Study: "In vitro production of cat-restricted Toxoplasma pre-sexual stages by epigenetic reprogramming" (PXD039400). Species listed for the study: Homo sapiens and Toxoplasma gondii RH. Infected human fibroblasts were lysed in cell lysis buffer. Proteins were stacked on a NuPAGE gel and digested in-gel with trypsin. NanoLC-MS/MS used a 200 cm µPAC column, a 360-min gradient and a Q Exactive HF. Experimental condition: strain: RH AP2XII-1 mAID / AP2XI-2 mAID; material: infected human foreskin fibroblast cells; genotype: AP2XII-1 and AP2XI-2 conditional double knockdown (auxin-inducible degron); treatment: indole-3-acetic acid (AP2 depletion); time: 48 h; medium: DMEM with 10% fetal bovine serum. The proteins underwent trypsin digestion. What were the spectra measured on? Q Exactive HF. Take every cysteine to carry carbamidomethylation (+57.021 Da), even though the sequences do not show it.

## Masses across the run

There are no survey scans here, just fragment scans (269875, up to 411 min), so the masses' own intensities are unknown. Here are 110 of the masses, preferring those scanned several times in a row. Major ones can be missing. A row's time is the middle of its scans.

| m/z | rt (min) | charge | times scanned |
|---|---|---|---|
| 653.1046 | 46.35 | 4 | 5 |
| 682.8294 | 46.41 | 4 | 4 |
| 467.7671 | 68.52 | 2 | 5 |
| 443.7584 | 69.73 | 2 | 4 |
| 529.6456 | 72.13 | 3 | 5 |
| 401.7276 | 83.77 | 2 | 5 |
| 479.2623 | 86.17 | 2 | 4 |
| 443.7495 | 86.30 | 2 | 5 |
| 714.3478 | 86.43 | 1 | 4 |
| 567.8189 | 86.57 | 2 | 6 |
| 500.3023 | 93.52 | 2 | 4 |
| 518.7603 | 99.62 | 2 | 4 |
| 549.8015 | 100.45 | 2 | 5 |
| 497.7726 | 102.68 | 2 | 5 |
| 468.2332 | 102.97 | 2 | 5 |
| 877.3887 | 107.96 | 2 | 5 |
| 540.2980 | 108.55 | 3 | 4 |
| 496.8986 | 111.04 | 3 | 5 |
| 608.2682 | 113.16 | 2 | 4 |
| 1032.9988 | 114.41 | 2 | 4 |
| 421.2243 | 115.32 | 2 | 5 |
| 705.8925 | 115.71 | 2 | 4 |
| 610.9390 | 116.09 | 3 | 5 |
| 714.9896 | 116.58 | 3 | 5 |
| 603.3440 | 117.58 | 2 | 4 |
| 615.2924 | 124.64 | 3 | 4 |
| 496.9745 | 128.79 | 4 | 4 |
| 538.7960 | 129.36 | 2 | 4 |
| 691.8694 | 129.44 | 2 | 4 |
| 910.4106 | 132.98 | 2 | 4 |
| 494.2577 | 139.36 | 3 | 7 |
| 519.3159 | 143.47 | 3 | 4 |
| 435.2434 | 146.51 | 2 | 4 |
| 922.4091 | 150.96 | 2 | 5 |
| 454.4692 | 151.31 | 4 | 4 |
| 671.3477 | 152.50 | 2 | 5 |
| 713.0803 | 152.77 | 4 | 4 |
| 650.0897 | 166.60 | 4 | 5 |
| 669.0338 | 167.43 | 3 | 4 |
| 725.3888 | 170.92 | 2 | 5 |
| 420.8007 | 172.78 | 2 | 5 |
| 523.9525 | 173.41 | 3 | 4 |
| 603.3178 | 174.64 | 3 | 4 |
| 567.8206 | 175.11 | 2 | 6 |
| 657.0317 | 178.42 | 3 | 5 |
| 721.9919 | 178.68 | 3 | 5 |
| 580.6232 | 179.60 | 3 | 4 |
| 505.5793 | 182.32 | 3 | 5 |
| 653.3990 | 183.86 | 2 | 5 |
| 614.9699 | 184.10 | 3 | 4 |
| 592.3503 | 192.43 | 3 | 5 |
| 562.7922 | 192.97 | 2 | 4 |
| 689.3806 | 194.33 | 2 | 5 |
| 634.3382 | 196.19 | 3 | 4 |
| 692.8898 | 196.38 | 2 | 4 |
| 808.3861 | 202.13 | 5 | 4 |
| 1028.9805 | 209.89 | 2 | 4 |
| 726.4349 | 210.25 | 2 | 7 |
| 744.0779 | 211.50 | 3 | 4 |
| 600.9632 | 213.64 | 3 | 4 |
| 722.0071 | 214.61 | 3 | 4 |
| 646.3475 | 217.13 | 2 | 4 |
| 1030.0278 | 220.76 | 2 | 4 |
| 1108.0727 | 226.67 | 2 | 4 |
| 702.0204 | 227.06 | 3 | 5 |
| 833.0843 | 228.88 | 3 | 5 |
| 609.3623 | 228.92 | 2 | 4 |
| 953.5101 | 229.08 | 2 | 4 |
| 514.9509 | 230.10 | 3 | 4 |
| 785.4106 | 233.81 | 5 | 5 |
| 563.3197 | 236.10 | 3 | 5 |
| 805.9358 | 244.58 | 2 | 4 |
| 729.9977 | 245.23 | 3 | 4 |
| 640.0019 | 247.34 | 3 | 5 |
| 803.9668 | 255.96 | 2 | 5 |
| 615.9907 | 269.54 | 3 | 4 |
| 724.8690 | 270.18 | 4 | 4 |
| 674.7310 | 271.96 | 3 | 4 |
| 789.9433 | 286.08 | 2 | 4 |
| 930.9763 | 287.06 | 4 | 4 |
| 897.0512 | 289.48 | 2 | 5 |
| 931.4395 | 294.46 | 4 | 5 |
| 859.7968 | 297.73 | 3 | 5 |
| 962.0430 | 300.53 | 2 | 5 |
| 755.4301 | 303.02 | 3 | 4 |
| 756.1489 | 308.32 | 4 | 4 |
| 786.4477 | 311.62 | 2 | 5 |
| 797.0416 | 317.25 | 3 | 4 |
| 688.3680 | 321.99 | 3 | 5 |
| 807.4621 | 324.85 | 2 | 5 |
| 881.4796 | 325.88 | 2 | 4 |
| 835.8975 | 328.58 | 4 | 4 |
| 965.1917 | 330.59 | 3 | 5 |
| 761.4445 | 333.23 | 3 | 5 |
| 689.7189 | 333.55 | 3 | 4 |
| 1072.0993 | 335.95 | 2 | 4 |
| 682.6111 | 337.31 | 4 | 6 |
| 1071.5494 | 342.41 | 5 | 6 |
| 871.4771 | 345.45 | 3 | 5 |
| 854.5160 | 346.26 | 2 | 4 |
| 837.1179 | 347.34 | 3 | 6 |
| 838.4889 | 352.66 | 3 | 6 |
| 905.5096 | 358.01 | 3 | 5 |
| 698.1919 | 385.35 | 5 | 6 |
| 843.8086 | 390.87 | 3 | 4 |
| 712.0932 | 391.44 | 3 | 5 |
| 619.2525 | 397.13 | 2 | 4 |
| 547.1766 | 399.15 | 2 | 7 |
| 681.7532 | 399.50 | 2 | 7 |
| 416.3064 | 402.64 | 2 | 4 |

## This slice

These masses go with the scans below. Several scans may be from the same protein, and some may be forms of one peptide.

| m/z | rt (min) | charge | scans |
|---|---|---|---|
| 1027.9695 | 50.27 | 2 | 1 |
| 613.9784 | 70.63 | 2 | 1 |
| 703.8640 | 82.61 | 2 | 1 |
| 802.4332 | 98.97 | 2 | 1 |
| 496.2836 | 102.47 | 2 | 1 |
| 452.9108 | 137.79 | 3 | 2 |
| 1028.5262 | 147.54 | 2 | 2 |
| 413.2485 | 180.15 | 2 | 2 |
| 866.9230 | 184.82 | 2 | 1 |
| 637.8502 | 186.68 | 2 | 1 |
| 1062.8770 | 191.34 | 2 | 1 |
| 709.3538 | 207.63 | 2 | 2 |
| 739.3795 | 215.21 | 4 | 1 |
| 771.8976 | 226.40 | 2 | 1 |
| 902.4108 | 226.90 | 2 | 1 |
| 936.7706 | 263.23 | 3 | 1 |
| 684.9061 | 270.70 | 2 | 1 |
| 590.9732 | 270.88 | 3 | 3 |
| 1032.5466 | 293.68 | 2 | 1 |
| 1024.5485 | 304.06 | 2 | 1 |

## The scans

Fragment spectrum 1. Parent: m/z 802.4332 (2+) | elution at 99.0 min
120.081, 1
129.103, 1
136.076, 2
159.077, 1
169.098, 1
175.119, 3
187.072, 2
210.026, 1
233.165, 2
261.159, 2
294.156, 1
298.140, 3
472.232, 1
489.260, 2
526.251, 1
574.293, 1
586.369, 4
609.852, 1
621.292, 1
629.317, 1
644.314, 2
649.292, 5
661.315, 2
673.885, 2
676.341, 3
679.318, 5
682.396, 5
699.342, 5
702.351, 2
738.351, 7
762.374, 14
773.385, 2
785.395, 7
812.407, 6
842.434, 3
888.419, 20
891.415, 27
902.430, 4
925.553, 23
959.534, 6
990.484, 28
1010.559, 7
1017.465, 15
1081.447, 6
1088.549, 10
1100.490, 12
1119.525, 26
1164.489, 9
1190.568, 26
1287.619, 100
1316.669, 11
Assignment: [Gln->pyro-Glu]-QEQPGRPLEGLQIR - highly likely
Protein: Ubiquitin family protein (BN1205_085920, B9QPA6, Toxoplasma gondii)
Assignments: y1 175.119, y5 586.369, y11-NH3++ 609.852, y12-NH3++ 673.885, b6 679.318, y12++ 682.396, y8 925.553, b12 1316.669
Apparently also in the isolation window: DAQPAEVELCWQR/2 at m/z 801.37, with b2 187.072, y3 489.260, y4 649.292, y5 762.374, y6 891.415, y7 990.484, y8 1119.525, y9 1190.568, y10 1287.619

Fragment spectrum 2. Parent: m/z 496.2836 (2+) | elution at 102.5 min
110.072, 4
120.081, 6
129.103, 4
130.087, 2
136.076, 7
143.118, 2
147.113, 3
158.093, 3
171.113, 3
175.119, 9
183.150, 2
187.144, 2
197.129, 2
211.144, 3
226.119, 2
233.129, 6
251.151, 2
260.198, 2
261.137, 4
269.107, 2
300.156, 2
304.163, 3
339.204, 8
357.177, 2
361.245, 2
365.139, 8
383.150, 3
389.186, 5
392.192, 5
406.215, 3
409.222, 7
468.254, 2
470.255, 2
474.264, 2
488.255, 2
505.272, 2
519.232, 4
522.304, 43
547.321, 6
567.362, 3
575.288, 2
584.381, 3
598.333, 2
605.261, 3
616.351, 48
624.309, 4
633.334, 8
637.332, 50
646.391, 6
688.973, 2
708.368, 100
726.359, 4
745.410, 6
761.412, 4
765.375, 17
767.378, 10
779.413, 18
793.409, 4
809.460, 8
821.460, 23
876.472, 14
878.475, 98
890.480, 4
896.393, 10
Assignment: LGIADIYAR - almost certain
Protein: Arginyl-tRNA synthetase (BN1205_017970, A0A0F7V236, Toxoplasma gondii)
Assignments: Y immonium 136.076, a2 143.118, y1-NH3 158.093, b2 171.113, y1 175.119, int IAD 300.156, int GIAD 357.177, y3-NH3 392.192, y3 409.222, y4-NH3 505.272, y4 522.304, y5 637.332, y6 708.368, y7 821.460, y8 878.475

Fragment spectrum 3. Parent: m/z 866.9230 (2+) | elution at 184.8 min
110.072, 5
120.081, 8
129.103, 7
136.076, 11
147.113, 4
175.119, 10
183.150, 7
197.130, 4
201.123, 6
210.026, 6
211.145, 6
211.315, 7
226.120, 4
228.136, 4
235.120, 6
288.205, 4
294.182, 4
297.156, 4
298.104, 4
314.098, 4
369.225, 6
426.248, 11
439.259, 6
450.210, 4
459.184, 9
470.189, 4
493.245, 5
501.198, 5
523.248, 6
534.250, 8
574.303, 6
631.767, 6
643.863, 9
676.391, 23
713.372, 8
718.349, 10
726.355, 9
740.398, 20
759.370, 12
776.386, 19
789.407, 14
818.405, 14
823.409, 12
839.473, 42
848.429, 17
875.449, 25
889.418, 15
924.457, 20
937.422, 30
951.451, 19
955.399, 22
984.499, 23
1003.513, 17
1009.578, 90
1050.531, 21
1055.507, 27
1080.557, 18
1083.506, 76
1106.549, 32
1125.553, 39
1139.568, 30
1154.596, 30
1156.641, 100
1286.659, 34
Assignment: DDTNMFGLVQSVGPPR - highly likely
Protein: Arginyl-tRNA synthetase (BN1205_017970, A0A0F7V236, Toxoplasma gondii)
Assignments: F immonium 120.081, y1 175.119, b3-H2O 314.098, y3 369.225, y4 426.248, y7 740.398, y8 839.473, y10 1009.578, y11 1156.641

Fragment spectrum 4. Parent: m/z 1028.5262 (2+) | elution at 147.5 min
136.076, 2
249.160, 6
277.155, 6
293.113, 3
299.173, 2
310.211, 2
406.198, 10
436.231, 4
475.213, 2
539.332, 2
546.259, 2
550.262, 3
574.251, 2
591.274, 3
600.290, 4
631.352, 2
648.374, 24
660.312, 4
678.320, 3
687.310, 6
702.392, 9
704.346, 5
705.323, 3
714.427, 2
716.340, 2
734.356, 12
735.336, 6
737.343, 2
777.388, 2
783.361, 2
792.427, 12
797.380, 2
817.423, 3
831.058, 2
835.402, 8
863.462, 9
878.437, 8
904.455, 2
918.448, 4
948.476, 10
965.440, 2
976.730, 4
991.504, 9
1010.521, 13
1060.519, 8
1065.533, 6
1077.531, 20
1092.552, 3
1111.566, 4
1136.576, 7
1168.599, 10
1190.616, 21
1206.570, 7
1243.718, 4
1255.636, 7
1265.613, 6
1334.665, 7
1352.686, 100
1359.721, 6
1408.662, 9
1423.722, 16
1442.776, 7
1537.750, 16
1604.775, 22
Assignment: LYEINAPSGTFAGSPYLQK - almost certain
Protein: Mitochondria-associated granulocyte macrophage CSF signaling molecule, putative (BN1205_001920, B9PRA9, Toxoplasma gondii)
Assignments: Y immonium 136.076, a2 249.160, b2 277.155, int YE 293.113, int INA 299.173, b3 406.198, y5-NH3 631.352, y5 648.374, y7 792.427, y16-NH3++ 817.423, y8 863.462, y9 1010.521, y10 1111.566, y11 1168.599, y12 1255.636, y13-H2O 1334.665, y13 1352.686, b14 1408.662, y14 1423.722, y15 1537.750

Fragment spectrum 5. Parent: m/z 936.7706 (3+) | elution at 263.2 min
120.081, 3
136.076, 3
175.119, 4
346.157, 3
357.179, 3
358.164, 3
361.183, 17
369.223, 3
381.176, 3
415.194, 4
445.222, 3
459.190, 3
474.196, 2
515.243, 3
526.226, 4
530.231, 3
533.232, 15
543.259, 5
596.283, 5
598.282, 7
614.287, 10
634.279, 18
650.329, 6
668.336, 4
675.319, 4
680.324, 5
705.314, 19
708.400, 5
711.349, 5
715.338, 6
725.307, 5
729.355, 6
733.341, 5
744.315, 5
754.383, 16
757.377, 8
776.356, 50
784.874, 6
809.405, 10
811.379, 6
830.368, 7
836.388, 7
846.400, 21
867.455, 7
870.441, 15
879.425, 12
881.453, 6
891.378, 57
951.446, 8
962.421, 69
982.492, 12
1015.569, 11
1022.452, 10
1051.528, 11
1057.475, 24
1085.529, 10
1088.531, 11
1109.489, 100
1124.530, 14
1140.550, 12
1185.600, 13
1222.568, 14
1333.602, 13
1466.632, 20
Assignment: SAANAQASEQVATLDELFADAATGDGER - almost certain
Protein: Arginyl-tRNA synthetase (BN1205_017970, A0A0F7V236, Toxoplasma gondii)
Assignments: F immonium 120.081, y1 175.119, int EQV 357.179, y3 361.183, b5 415.194, y4-NH3 459.190, b6-NH3 526.226, y5 533.232, b6 543.259, b7-H2O 596.283, b7 614.287, y6 634.279, y7 705.314, y14-NH3++ 725.307, y8 776.356, b9 830.368, y9 891.378, y10 962.421, b11 1057.475, y11 1109.489, y22-H2O++ 1124.530, y12 1222.568, y13-H2O 1333.602, y14 1466.632

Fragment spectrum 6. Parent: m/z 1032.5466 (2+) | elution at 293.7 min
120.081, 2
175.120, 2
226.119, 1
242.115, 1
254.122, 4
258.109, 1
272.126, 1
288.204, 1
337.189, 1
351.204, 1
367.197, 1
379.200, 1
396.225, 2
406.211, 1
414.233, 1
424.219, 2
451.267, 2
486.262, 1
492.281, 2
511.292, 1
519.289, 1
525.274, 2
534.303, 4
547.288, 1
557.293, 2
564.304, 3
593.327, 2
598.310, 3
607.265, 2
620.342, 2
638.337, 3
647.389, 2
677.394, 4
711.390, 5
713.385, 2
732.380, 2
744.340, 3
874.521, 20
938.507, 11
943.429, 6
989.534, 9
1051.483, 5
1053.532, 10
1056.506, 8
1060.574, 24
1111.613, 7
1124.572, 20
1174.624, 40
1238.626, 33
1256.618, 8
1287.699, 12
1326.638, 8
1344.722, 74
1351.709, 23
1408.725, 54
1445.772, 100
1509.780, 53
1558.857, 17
Assignment: LGPSSLTGLNADNILM[Oxidation]YIR - almost certain
Protein: Ubiquitin family protein (BN1205_085920, B9QPA6, Toxoplasma gondii)
Assignments: y1 175.120, int GPS 242.115, int PSS 272.126, y2 288.204, b4-H2O 337.189, b5-H2O 424.219, y3 451.267, y4-CH4SO 534.303, y4 598.310, y5-CH4SO 647.389, y5 711.390, b8 713.385, y7-CH4SO 874.521, y7 938.507, y8 1053.532, y9 1124.572, y10-CH4SO 1174.624, y10 1238.626, y11 1351.709, y12 1408.725, y13-CH4SO 1445.772, y13 1509.780, y14-CH4SO 1558.857

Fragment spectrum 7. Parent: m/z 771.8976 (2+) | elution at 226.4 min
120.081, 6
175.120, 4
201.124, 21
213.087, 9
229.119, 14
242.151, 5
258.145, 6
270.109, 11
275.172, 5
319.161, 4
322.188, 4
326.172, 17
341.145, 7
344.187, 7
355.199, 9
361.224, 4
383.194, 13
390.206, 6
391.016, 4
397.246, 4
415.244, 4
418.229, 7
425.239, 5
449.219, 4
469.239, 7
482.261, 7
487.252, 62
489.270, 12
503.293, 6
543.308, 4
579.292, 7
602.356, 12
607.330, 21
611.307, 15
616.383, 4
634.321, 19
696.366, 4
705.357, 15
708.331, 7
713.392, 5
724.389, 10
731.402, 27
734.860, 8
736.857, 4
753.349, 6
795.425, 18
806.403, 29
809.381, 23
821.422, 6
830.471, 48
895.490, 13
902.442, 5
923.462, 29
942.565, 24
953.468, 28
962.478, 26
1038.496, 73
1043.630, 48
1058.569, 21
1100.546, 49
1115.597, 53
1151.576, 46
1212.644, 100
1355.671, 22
Assignment: ETLVFFTAFPDQK - almost certain
Protein: WD domain, G-beta repeat-containing protein (TGVEG_319910, V4ZBJ3, Toxoplasma gondii)
Assignments: F immonium 120.081, b2-H2O 213.087, y2-NH3 258.145, y2 275.172, b3-H2O 326.172, int PDQ 341.145, b3 344.187, y3 390.206, b4-H2O 425.239, y4-H2O 469.239, y4 487.252, y5 634.321, y6 705.357, y7 806.403, y8 953.468, y9 1100.546
Apparently also in the isolation window: DIVPGDIVEIAVGDK/2 at m/z 770.42, with b2 229.119, y3 319.161, y4 418.229, b5 482.261, y5 489.270, y6 602.356, y10 1058.569, y11 1115.597, y12 1212.644

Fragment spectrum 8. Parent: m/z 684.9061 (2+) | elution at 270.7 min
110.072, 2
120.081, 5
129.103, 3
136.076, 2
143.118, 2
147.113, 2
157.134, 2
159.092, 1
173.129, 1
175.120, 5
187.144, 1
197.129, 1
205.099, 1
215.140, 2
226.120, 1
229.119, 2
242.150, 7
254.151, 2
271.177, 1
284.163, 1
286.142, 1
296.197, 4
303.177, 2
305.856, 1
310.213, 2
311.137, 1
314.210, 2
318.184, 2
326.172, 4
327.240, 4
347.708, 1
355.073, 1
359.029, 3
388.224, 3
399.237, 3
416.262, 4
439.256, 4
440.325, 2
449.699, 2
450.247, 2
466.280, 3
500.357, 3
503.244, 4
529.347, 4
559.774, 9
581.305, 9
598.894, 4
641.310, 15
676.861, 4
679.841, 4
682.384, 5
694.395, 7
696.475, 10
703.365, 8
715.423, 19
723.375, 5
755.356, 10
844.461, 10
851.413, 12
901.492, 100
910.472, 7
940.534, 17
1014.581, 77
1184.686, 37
Assignment: LAGLLGEWILQR - almost certain
Protein: Uncharacterized protein (BN1205_074010, B9QB54, Toxoplasma gondii)
Assignments: a2 157.134, W immonium 159.092, y1 175.120, b3 242.150, y2 303.177, y3-NH3 399.237, y3 416.262, y4 529.347, y5 715.423, y6 844.461, y7 901.492, y8 1014.581, y10 1184.686

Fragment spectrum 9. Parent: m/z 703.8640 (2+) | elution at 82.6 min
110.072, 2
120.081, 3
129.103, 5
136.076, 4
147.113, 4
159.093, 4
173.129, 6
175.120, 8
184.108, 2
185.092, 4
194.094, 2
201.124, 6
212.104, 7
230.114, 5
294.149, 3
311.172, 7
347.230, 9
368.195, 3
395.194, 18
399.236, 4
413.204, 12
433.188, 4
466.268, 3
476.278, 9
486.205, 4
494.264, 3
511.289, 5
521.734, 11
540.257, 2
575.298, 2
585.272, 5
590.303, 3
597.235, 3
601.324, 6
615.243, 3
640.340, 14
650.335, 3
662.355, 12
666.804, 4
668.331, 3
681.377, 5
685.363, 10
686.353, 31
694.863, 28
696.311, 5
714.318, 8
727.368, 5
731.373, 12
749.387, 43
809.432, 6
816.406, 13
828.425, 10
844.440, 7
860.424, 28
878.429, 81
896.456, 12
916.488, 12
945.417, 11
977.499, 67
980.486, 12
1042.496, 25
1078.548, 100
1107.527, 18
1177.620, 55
Assignment: QTVTVESWETVK - almost certain
Protein: Ubiquitin family protein (BN1205_085920, B9QPA6, Toxoplasma gondii)
Assignments: y1-H2O 129.103, y1 147.113, W immonium 159.093, int TV-CO 173.129, int TV 201.124, b2-H2O 212.104, b2 230.114, b3-H2O 311.172, y3 347.230, b4-NH3 413.204, y4 476.278, b5-H2O 511.289, b6-H2O 640.340, y5 662.355, precursor-H2O++ 694.863, b7-H2O 727.368, y6-H2O 731.373, y6 749.387, y7-H2O 860.424, y7 878.429, y8 977.499, b9-H2O 1042.496, y9 1078.548, y10 1177.620

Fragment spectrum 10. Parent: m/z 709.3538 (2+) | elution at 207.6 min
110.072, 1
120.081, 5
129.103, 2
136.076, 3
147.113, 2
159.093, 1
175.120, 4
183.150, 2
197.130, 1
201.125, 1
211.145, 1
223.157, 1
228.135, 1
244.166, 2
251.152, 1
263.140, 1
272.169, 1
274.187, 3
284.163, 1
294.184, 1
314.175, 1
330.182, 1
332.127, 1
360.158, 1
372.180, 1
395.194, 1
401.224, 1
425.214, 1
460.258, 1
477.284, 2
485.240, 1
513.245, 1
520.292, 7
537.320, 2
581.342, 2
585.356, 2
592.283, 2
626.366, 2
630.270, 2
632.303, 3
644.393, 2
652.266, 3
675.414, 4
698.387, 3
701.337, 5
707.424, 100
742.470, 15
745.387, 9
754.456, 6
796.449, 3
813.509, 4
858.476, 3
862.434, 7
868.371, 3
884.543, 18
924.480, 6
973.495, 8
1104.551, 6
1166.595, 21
Assignment: EALMDLLGDADVR - highly likely
Protein: DNA-directed DNA polymerase (BN1205_010960, V4ZBJ7, Toxoplasma gondii)
Assignments: y1 175.120, y2 274.187, b3 314.175, y4 460.258, y6 632.303, y7 745.387, y8 858.476, y9 973.495, y10 1104.551

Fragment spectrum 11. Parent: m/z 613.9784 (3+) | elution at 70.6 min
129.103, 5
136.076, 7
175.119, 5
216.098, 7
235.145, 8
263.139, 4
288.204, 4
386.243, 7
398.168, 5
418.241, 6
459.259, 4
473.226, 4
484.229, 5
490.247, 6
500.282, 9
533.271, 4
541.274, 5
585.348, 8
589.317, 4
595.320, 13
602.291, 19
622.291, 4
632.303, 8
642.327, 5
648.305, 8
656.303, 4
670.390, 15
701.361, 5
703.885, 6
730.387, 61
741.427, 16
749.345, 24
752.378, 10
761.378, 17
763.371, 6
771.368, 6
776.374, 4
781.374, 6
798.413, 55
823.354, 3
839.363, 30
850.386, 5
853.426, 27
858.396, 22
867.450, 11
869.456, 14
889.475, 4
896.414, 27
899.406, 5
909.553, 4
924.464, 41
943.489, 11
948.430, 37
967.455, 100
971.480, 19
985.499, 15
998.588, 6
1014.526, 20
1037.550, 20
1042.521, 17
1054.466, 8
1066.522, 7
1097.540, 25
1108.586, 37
Assignment: RQDLEESLAPVTGPDGR - almost certain
Protein: Arginyl-tRNA synthetase (BN1205_017970, A0A0F7V236, Toxoplasma gondii)
Assignments: y1 175.119, y6 602.291, b5 642.327, y7 701.361, b6 771.368, y8 798.413, b7 858.396, y9 869.456, a8 943.489, b8 971.480, a9 1014.526, b9 1042.521

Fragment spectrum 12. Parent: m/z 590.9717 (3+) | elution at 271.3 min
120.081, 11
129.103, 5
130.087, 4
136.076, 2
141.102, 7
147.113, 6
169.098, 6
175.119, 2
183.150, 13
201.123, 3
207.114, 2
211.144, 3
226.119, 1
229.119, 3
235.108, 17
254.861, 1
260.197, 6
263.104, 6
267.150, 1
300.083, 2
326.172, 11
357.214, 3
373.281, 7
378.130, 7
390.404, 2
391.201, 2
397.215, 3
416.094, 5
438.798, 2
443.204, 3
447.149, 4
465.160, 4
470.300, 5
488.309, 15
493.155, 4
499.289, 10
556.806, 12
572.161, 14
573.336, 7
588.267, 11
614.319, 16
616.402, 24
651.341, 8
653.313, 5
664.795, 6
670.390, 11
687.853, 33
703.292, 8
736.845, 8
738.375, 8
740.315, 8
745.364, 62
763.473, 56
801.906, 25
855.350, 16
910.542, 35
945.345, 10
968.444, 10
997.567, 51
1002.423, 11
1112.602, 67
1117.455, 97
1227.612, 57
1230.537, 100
Assignment: APIDFDDSFFKDIIK - almost certain
Protein: Ubiquitin family protein (BN1205_085920, B9QPA6, Toxoplasma gondii)
Assignments: F immonium 120.081, y1-H2O 129.103, y1-NH3 130.087, a2 141.102, y1 147.113, b2 169.098, int PI-CO 183.150, int ID-CO 201.123, int SF-CO 207.114, int PI 211.144, int ID 229.119, int SF 235.108, y2 260.197, int DF 263.104, int PID 326.172, int KDI 357.214, y3 373.281, int DFD 378.130, int FKD 391.201, int FDDS 465.160, y4-H2O 470.300, y4 488.309, int DFDD 493.155, y8++ 499.289, y9++ 556.806, int PIDFD 588.267, y10++ 614.319, y5 616.402, y11++ 687.853, int PIDFDD 703.292, y12-NH3++ 736.845, y12++ 745.364, y6 763.473, y13++ 801.906, y7 910.542, y8 997.567, y9 1112.602

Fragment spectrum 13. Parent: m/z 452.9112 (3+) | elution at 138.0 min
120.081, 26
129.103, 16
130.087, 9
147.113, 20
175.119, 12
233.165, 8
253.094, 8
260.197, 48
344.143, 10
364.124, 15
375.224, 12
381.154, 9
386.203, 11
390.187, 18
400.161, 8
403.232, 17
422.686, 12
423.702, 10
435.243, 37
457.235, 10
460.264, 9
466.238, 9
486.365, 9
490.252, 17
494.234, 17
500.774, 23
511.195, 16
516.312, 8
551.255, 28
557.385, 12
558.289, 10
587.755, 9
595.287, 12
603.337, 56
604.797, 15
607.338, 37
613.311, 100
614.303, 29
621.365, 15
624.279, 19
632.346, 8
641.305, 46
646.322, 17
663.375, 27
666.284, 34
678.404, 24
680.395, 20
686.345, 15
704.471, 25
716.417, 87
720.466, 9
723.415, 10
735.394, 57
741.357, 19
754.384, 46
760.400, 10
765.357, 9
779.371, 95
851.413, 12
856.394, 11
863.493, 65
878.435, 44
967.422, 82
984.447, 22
Assignment: IQDHFLLDDLK - almost certain
Protein: Ubiquitin family protein (BN1205_085920, B9QPA6, Toxoplasma gondii)
Assignments: F immonium 120.081, y1-H2O 129.103, y1-NH3 130.087, y1 147.113, y2 260.197, int LDD 344.143, y3 375.224, int QDH 381.154, int DHF 400.161, a4 466.238, y4 490.252, b4 494.234, y8++ 500.774, y9++ 558.289, y5 603.337, y10-H2O++ 613.311, b5-NH3 624.279, b5 641.305, y6 716.417, b6 754.384, y7 863.493

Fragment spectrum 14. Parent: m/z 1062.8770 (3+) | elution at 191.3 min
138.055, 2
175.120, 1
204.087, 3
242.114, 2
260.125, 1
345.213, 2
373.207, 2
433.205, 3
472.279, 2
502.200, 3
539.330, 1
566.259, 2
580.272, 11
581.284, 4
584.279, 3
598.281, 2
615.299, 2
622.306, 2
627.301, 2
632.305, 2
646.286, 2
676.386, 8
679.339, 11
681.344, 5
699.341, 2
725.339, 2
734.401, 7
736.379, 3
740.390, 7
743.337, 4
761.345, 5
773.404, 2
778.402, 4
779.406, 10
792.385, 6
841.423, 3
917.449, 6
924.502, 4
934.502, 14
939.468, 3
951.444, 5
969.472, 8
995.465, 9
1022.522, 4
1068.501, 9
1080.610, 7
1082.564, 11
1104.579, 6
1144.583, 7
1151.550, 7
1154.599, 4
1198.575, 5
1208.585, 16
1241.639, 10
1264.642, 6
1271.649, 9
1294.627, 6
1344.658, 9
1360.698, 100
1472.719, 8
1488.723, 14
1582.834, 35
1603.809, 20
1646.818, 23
Assignment: no peptide assigned

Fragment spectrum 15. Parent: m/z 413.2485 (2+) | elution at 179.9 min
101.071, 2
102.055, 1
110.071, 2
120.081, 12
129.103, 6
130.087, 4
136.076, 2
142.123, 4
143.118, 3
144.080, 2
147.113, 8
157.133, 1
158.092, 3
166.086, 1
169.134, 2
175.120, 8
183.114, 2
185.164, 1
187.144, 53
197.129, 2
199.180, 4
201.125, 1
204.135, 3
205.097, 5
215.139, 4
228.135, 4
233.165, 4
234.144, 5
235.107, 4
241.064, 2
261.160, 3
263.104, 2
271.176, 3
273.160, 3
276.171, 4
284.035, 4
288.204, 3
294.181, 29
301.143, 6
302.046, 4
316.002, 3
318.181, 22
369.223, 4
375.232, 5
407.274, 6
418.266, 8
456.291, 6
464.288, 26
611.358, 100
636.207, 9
Assignment: TIFGLFK - about even; alternatively TLFGIFK - about even
These differ only by I and L, which have the same mass.
Protein: Uncharacterized protein (BN1205_074010, B9QB54, Toxoplasma gondii)
Assignments (top candidate): F immonium 120.081, y1-H2O 129.103, y1-NH3 130.087, y1 147.113, a2 187.144, b2-H2O 197.129, int FG 205.097, b2 215.139, int IF-CO 233.165, int IF 261.160, y2-H2O 276.171, y2 294.181, int IFG 318.181, y4 464.288, y5 611.358

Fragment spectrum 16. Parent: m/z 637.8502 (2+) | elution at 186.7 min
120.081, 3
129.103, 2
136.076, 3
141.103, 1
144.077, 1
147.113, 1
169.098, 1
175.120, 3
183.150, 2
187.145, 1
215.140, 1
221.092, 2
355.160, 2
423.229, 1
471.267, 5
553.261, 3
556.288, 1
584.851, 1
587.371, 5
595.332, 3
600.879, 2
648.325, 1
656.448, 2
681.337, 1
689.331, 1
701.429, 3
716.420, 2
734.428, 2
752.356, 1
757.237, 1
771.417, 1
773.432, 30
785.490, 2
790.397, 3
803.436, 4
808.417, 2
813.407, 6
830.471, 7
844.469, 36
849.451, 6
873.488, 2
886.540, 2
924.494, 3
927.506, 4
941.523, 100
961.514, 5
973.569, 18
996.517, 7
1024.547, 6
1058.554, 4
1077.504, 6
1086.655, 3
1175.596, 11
Assignment: YGIPAGELWLR - almost certain
Protein: Ubiquitin family protein (BN1205_085920, B9QPA6, Toxoplasma gondii)
Assignments: Y immonium 136.076, int PA-CO 141.103, int PA 169.098, y1 175.120, b2 221.092, int PAGE 355.160, y8++ 471.267, y4 587.371, y6 773.432, y7 844.469, y8-NH3 924.494, y8 941.523

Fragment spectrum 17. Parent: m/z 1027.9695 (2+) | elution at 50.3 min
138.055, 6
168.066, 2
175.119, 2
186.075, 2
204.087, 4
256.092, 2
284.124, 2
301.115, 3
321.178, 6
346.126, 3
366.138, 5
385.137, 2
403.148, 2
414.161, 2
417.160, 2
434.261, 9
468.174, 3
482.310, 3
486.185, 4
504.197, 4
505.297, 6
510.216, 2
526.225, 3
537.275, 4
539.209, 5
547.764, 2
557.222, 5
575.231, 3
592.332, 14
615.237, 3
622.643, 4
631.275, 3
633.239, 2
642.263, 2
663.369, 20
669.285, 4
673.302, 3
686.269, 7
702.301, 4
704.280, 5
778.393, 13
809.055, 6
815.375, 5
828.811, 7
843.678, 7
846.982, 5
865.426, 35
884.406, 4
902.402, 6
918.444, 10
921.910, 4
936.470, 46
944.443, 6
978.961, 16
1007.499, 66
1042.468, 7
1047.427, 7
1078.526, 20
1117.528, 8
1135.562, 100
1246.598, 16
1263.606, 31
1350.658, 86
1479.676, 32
Assignment: ATEDSAESQGAAASDASALSSK picked at isotope +1 - almost certain
Protein: Arginyl-tRNA synthetase (BN1205_017970, A0A0F7V236, Toxoplasma gondii)
Assignments: b3-H2O 284.124, y3 321.178, int TED 346.126, int EDSA 403.148, b4 417.160, y4 434.261, b5-H2O 486.185, b5 504.197, y5 505.297, b6-H2O 557.222, b6 575.231, y6 592.332, y7 663.369, b7-H2O 686.269, b7 704.280, y8 778.393, y9 865.426, y10-H2O 918.444, y10 936.470, y11 1007.499, b11 1047.427, y12 1078.526, y13-H2O 1117.528, y13 1135.562, y14-NH3 1246.598, y14 1263.606, y15 1350.658, y16 1479.676

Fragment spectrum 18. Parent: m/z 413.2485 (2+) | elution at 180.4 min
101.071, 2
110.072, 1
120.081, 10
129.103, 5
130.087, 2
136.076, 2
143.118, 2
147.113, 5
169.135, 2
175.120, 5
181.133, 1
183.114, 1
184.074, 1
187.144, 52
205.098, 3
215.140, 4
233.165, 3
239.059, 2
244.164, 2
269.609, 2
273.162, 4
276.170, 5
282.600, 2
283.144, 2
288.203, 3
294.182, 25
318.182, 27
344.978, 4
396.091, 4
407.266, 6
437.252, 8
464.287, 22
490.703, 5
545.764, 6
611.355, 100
Assignment: TIFGLFK - about even; alternatively TLFGIFK - about even
These differ only by I and L, which have the same mass.
Protein: Uncharacterized protein (BN1205_074010, B9QB54, Toxoplasma gondii)
Assignments (top candidate): F immonium 120.081, y1-H2O 129.103, y1-NH3 130.087, y1 147.113, a2 187.144, int FG 205.098, b2 215.140, y2-H2O 276.170, y2 294.182, int IFG 318.182, y3 407.266, y4 464.287, y5 611.355

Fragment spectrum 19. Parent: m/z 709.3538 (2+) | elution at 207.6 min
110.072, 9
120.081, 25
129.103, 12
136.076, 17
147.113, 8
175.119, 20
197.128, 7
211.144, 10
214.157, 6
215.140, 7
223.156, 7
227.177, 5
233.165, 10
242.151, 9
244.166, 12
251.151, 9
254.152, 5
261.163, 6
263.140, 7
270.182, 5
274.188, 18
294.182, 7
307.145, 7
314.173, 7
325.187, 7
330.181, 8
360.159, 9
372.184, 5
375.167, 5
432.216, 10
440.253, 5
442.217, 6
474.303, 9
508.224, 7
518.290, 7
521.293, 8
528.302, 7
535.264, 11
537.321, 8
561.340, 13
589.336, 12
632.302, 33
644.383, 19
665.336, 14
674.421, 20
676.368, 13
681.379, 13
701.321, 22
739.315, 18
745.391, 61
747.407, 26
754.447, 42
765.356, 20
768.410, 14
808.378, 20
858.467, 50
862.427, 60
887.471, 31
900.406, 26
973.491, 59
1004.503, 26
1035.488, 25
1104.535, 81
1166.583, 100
The same precursor as scan 10 and at about the same time. The peaks in common include that scan's b3, y1, y2, y6, y7, y8, y9 and y10.
Assignment: EALMDLLGDADVR - almost certain
Protein: DNA-directed DNA polymerase (BN1205_010960, V4ZBJ7, Toxoplasma gondii)
Assignments: y1 175.119, y2 274.188, b3 314.173, int LMD 360.159, y3-NH3 372.184, y6 632.302, y7 745.391, b7-H2O 768.410, y8 858.467, y9 973.491, y10 1104.535

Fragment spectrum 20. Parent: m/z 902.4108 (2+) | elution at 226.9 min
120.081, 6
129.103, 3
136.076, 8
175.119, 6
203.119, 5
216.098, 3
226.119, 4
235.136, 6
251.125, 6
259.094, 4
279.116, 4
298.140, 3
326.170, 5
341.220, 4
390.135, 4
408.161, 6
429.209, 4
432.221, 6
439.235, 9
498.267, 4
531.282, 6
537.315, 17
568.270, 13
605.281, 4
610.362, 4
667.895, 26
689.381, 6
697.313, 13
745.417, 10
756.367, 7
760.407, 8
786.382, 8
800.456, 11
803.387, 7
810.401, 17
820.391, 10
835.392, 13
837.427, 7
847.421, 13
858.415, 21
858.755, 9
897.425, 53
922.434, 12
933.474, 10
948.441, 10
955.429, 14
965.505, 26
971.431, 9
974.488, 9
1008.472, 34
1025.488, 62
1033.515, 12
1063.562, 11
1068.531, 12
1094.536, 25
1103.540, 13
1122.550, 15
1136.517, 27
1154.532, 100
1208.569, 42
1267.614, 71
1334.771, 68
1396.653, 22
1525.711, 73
Assignment: FMEELEQSLEEYTR - almost certain
Protein: Arginyl-tRNA synthetase (BN1205_017970, A0A0F7V236, Toxoplasma gondii)
Assignments: F immonium 120.081, Y immonium 136.076, y1 175.119, int QS 216.098, a2 251.125, int EE 259.094, b2 279.116, int MEE 390.135, b3 408.161, y3 439.235, y4 568.270, y5 697.313, y6 810.401, y7 897.425, y8-NH3 1008.472, y8 1025.488, y9-H2O 1136.517, y9 1154.532, y10 1267.614, y11 1396.653, y12 1525.711

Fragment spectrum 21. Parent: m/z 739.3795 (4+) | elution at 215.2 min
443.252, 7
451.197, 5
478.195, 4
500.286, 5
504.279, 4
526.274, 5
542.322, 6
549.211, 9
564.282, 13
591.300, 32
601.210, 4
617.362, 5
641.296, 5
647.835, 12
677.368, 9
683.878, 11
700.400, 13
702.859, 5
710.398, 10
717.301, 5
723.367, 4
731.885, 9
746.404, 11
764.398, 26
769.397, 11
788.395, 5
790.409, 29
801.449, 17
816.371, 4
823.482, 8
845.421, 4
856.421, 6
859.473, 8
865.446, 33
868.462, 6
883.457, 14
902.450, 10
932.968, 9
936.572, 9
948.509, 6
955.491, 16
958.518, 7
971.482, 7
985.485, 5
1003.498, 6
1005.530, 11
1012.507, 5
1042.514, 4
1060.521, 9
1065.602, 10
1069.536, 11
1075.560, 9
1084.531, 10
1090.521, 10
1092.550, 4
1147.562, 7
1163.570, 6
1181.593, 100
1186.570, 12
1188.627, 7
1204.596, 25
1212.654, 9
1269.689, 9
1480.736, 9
Assignment: LTEVVPGCYAVSVVGELPESVKDDVHR - almost certain
Protein: Transcription elongation factor SPT4 (BN1205_073370, B9PKI4, Toxoplasma gondii)
Assignments: b4 443.252, y4 526.274, b5 542.322, int PGCYA 549.211, y10++ 591.300, y5 641.296, y11++ 647.835, y6 769.397, y14++ 790.409, b8 856.421, y7 868.462, y16++ 883.457, y8 955.491, y9 1084.531, b10 1090.521, y10-H2O 1163.570, y10 1181.593, y13 1480.736

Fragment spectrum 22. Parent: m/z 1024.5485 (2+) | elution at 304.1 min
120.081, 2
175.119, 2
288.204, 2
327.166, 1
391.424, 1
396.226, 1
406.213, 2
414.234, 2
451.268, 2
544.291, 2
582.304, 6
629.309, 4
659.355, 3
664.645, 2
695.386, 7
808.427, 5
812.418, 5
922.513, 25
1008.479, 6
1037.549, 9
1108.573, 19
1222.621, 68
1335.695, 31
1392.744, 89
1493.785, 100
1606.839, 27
Against scan 6, the neutral mass is about 16.00 Da lighter. The peaks in common include scan 6's y1, y2 and y3. Shifted by that mass: scan 6's y4 to 582.304, y5 to 695.386, y7 to 922.513, y8 to 1037.549, y9 to 1108.573.
Assignment: LGPSSLTGLNADNILMYIR - almost certain
Protein: Ubiquitin family protein (BN1205_085920, B9QPA6, Toxoplasma gondii)
Assignments: y1 175.119, y2 288.204, y3 451.268, y4 582.304, y11-H2O++ 659.355, y5 695.386, y7 922.513, y8 1037.549, y9 1108.573, y10 1222.621, y11 1335.695, y12 1392.744, y13 1493.785, y14 1606.839

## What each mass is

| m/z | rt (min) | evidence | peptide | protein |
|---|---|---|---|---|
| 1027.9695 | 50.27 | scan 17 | ATEDSAESQGAAASDASALSSK picked at isotope +1 | Arginyl-tRNA synthetase (A0A0F7V236) |
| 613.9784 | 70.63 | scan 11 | RQDLEESLAPVTGPDGR | Arginyl-tRNA synthetase (A0A0F7V236) |
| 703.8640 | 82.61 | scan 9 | QTVTVESWETVK | Ubiquitin family protein (B9QPA6) |
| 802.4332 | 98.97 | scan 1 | [Gln->pyro-Glu]-QEQPGRPLEGLQIR | Ubiquitin family protein (B9QPA6) |
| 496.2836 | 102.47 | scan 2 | LGIADIYAR | Arginyl-tRNA synthetase (A0A0F7V236) |
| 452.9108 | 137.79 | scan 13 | IQDHFLLDDLK | Ubiquitin family protein (B9QPA6) |
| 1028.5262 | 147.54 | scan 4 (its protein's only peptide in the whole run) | LYEINAPSGTFAGSPYLQK | Mitochondria-associated granulocyte macrophage CSF signaling molecule, putative (B9PRA9) (rests on one peptide) |
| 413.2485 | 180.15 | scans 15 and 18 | TIFGLFK (I or L uncertain) | Uncharacterized protein (B9QB54) |
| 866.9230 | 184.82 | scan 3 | DDTNMFGLVQSVGPPR | Arginyl-tRNA synthetase (A0A0F7V236) |
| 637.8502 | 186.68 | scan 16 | YGIPAGELWLR | Ubiquitin family protein (B9QPA6) |
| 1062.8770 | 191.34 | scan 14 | unknown | - |
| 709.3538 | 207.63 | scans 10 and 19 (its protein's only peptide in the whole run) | EALMDLLGDADVR | DNA-directed DNA polymerase (V4ZBJ7) (rests on one peptide) |
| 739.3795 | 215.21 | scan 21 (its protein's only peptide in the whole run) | LTEVVPGCYAVSVVGELPESVKDDVHR | Transcription elongation factor SPT4 (B9PKI4) (rests on one peptide) |
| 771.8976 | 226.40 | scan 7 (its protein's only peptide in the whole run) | ETLVFFTAFPDQK | WD domain, G-beta repeat-containing protein (V4ZBJ3) (rests on one peptide) |
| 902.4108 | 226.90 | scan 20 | FMEELEQSLEEYTR | Arginyl-tRNA synthetase (A0A0F7V236) |
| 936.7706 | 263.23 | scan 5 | SAANAQASEQVATLDELFADAATGDGER | Arginyl-tRNA synthetase (A0A0F7V236) |
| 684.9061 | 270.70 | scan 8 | LAGLLGEWILQR | Uncharacterized protein (B9QB54) |
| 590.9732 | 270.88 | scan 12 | APIDFDDSFFKDIIK | Ubiquitin family protein (B9QPA6) |
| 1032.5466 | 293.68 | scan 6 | LGPSSLTGLNADNILM[Oxidation]YIR | Ubiquitin family protein (B9QPA6) |
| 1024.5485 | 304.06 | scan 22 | LGPSSLTGLNADNILMYIR | Ubiquitin family protein (B9QPA6) |

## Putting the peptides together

- Scans 1, 6, 9, 12, 13, 16 and 22: 6 peptides of Ubiquitin family protein (BN1205_085920, B9QPA6, Toxoplasma gondii). These scans cover residues 16-27, 92-106, 153-185, 226-236 and 282-292 of its 306 residues.
- Scans 2, 3, 5, 11, 17 and 20: 6 peptides of Arginyl-tRNA synthetase (BN1205_017970, A0A0F7V236, Toxoplasma gondii). These scans cover residues 521-537, 553-590, 718-745, 881-894 and 961-969 of its 1177 residues.
- Scans 8, 15 and 18: 2 peptides of Uncharacterized protein (BN1205_074010, B9QB54, Toxoplasma gondii). These scans cover residues 384-402 of its 1108 residues.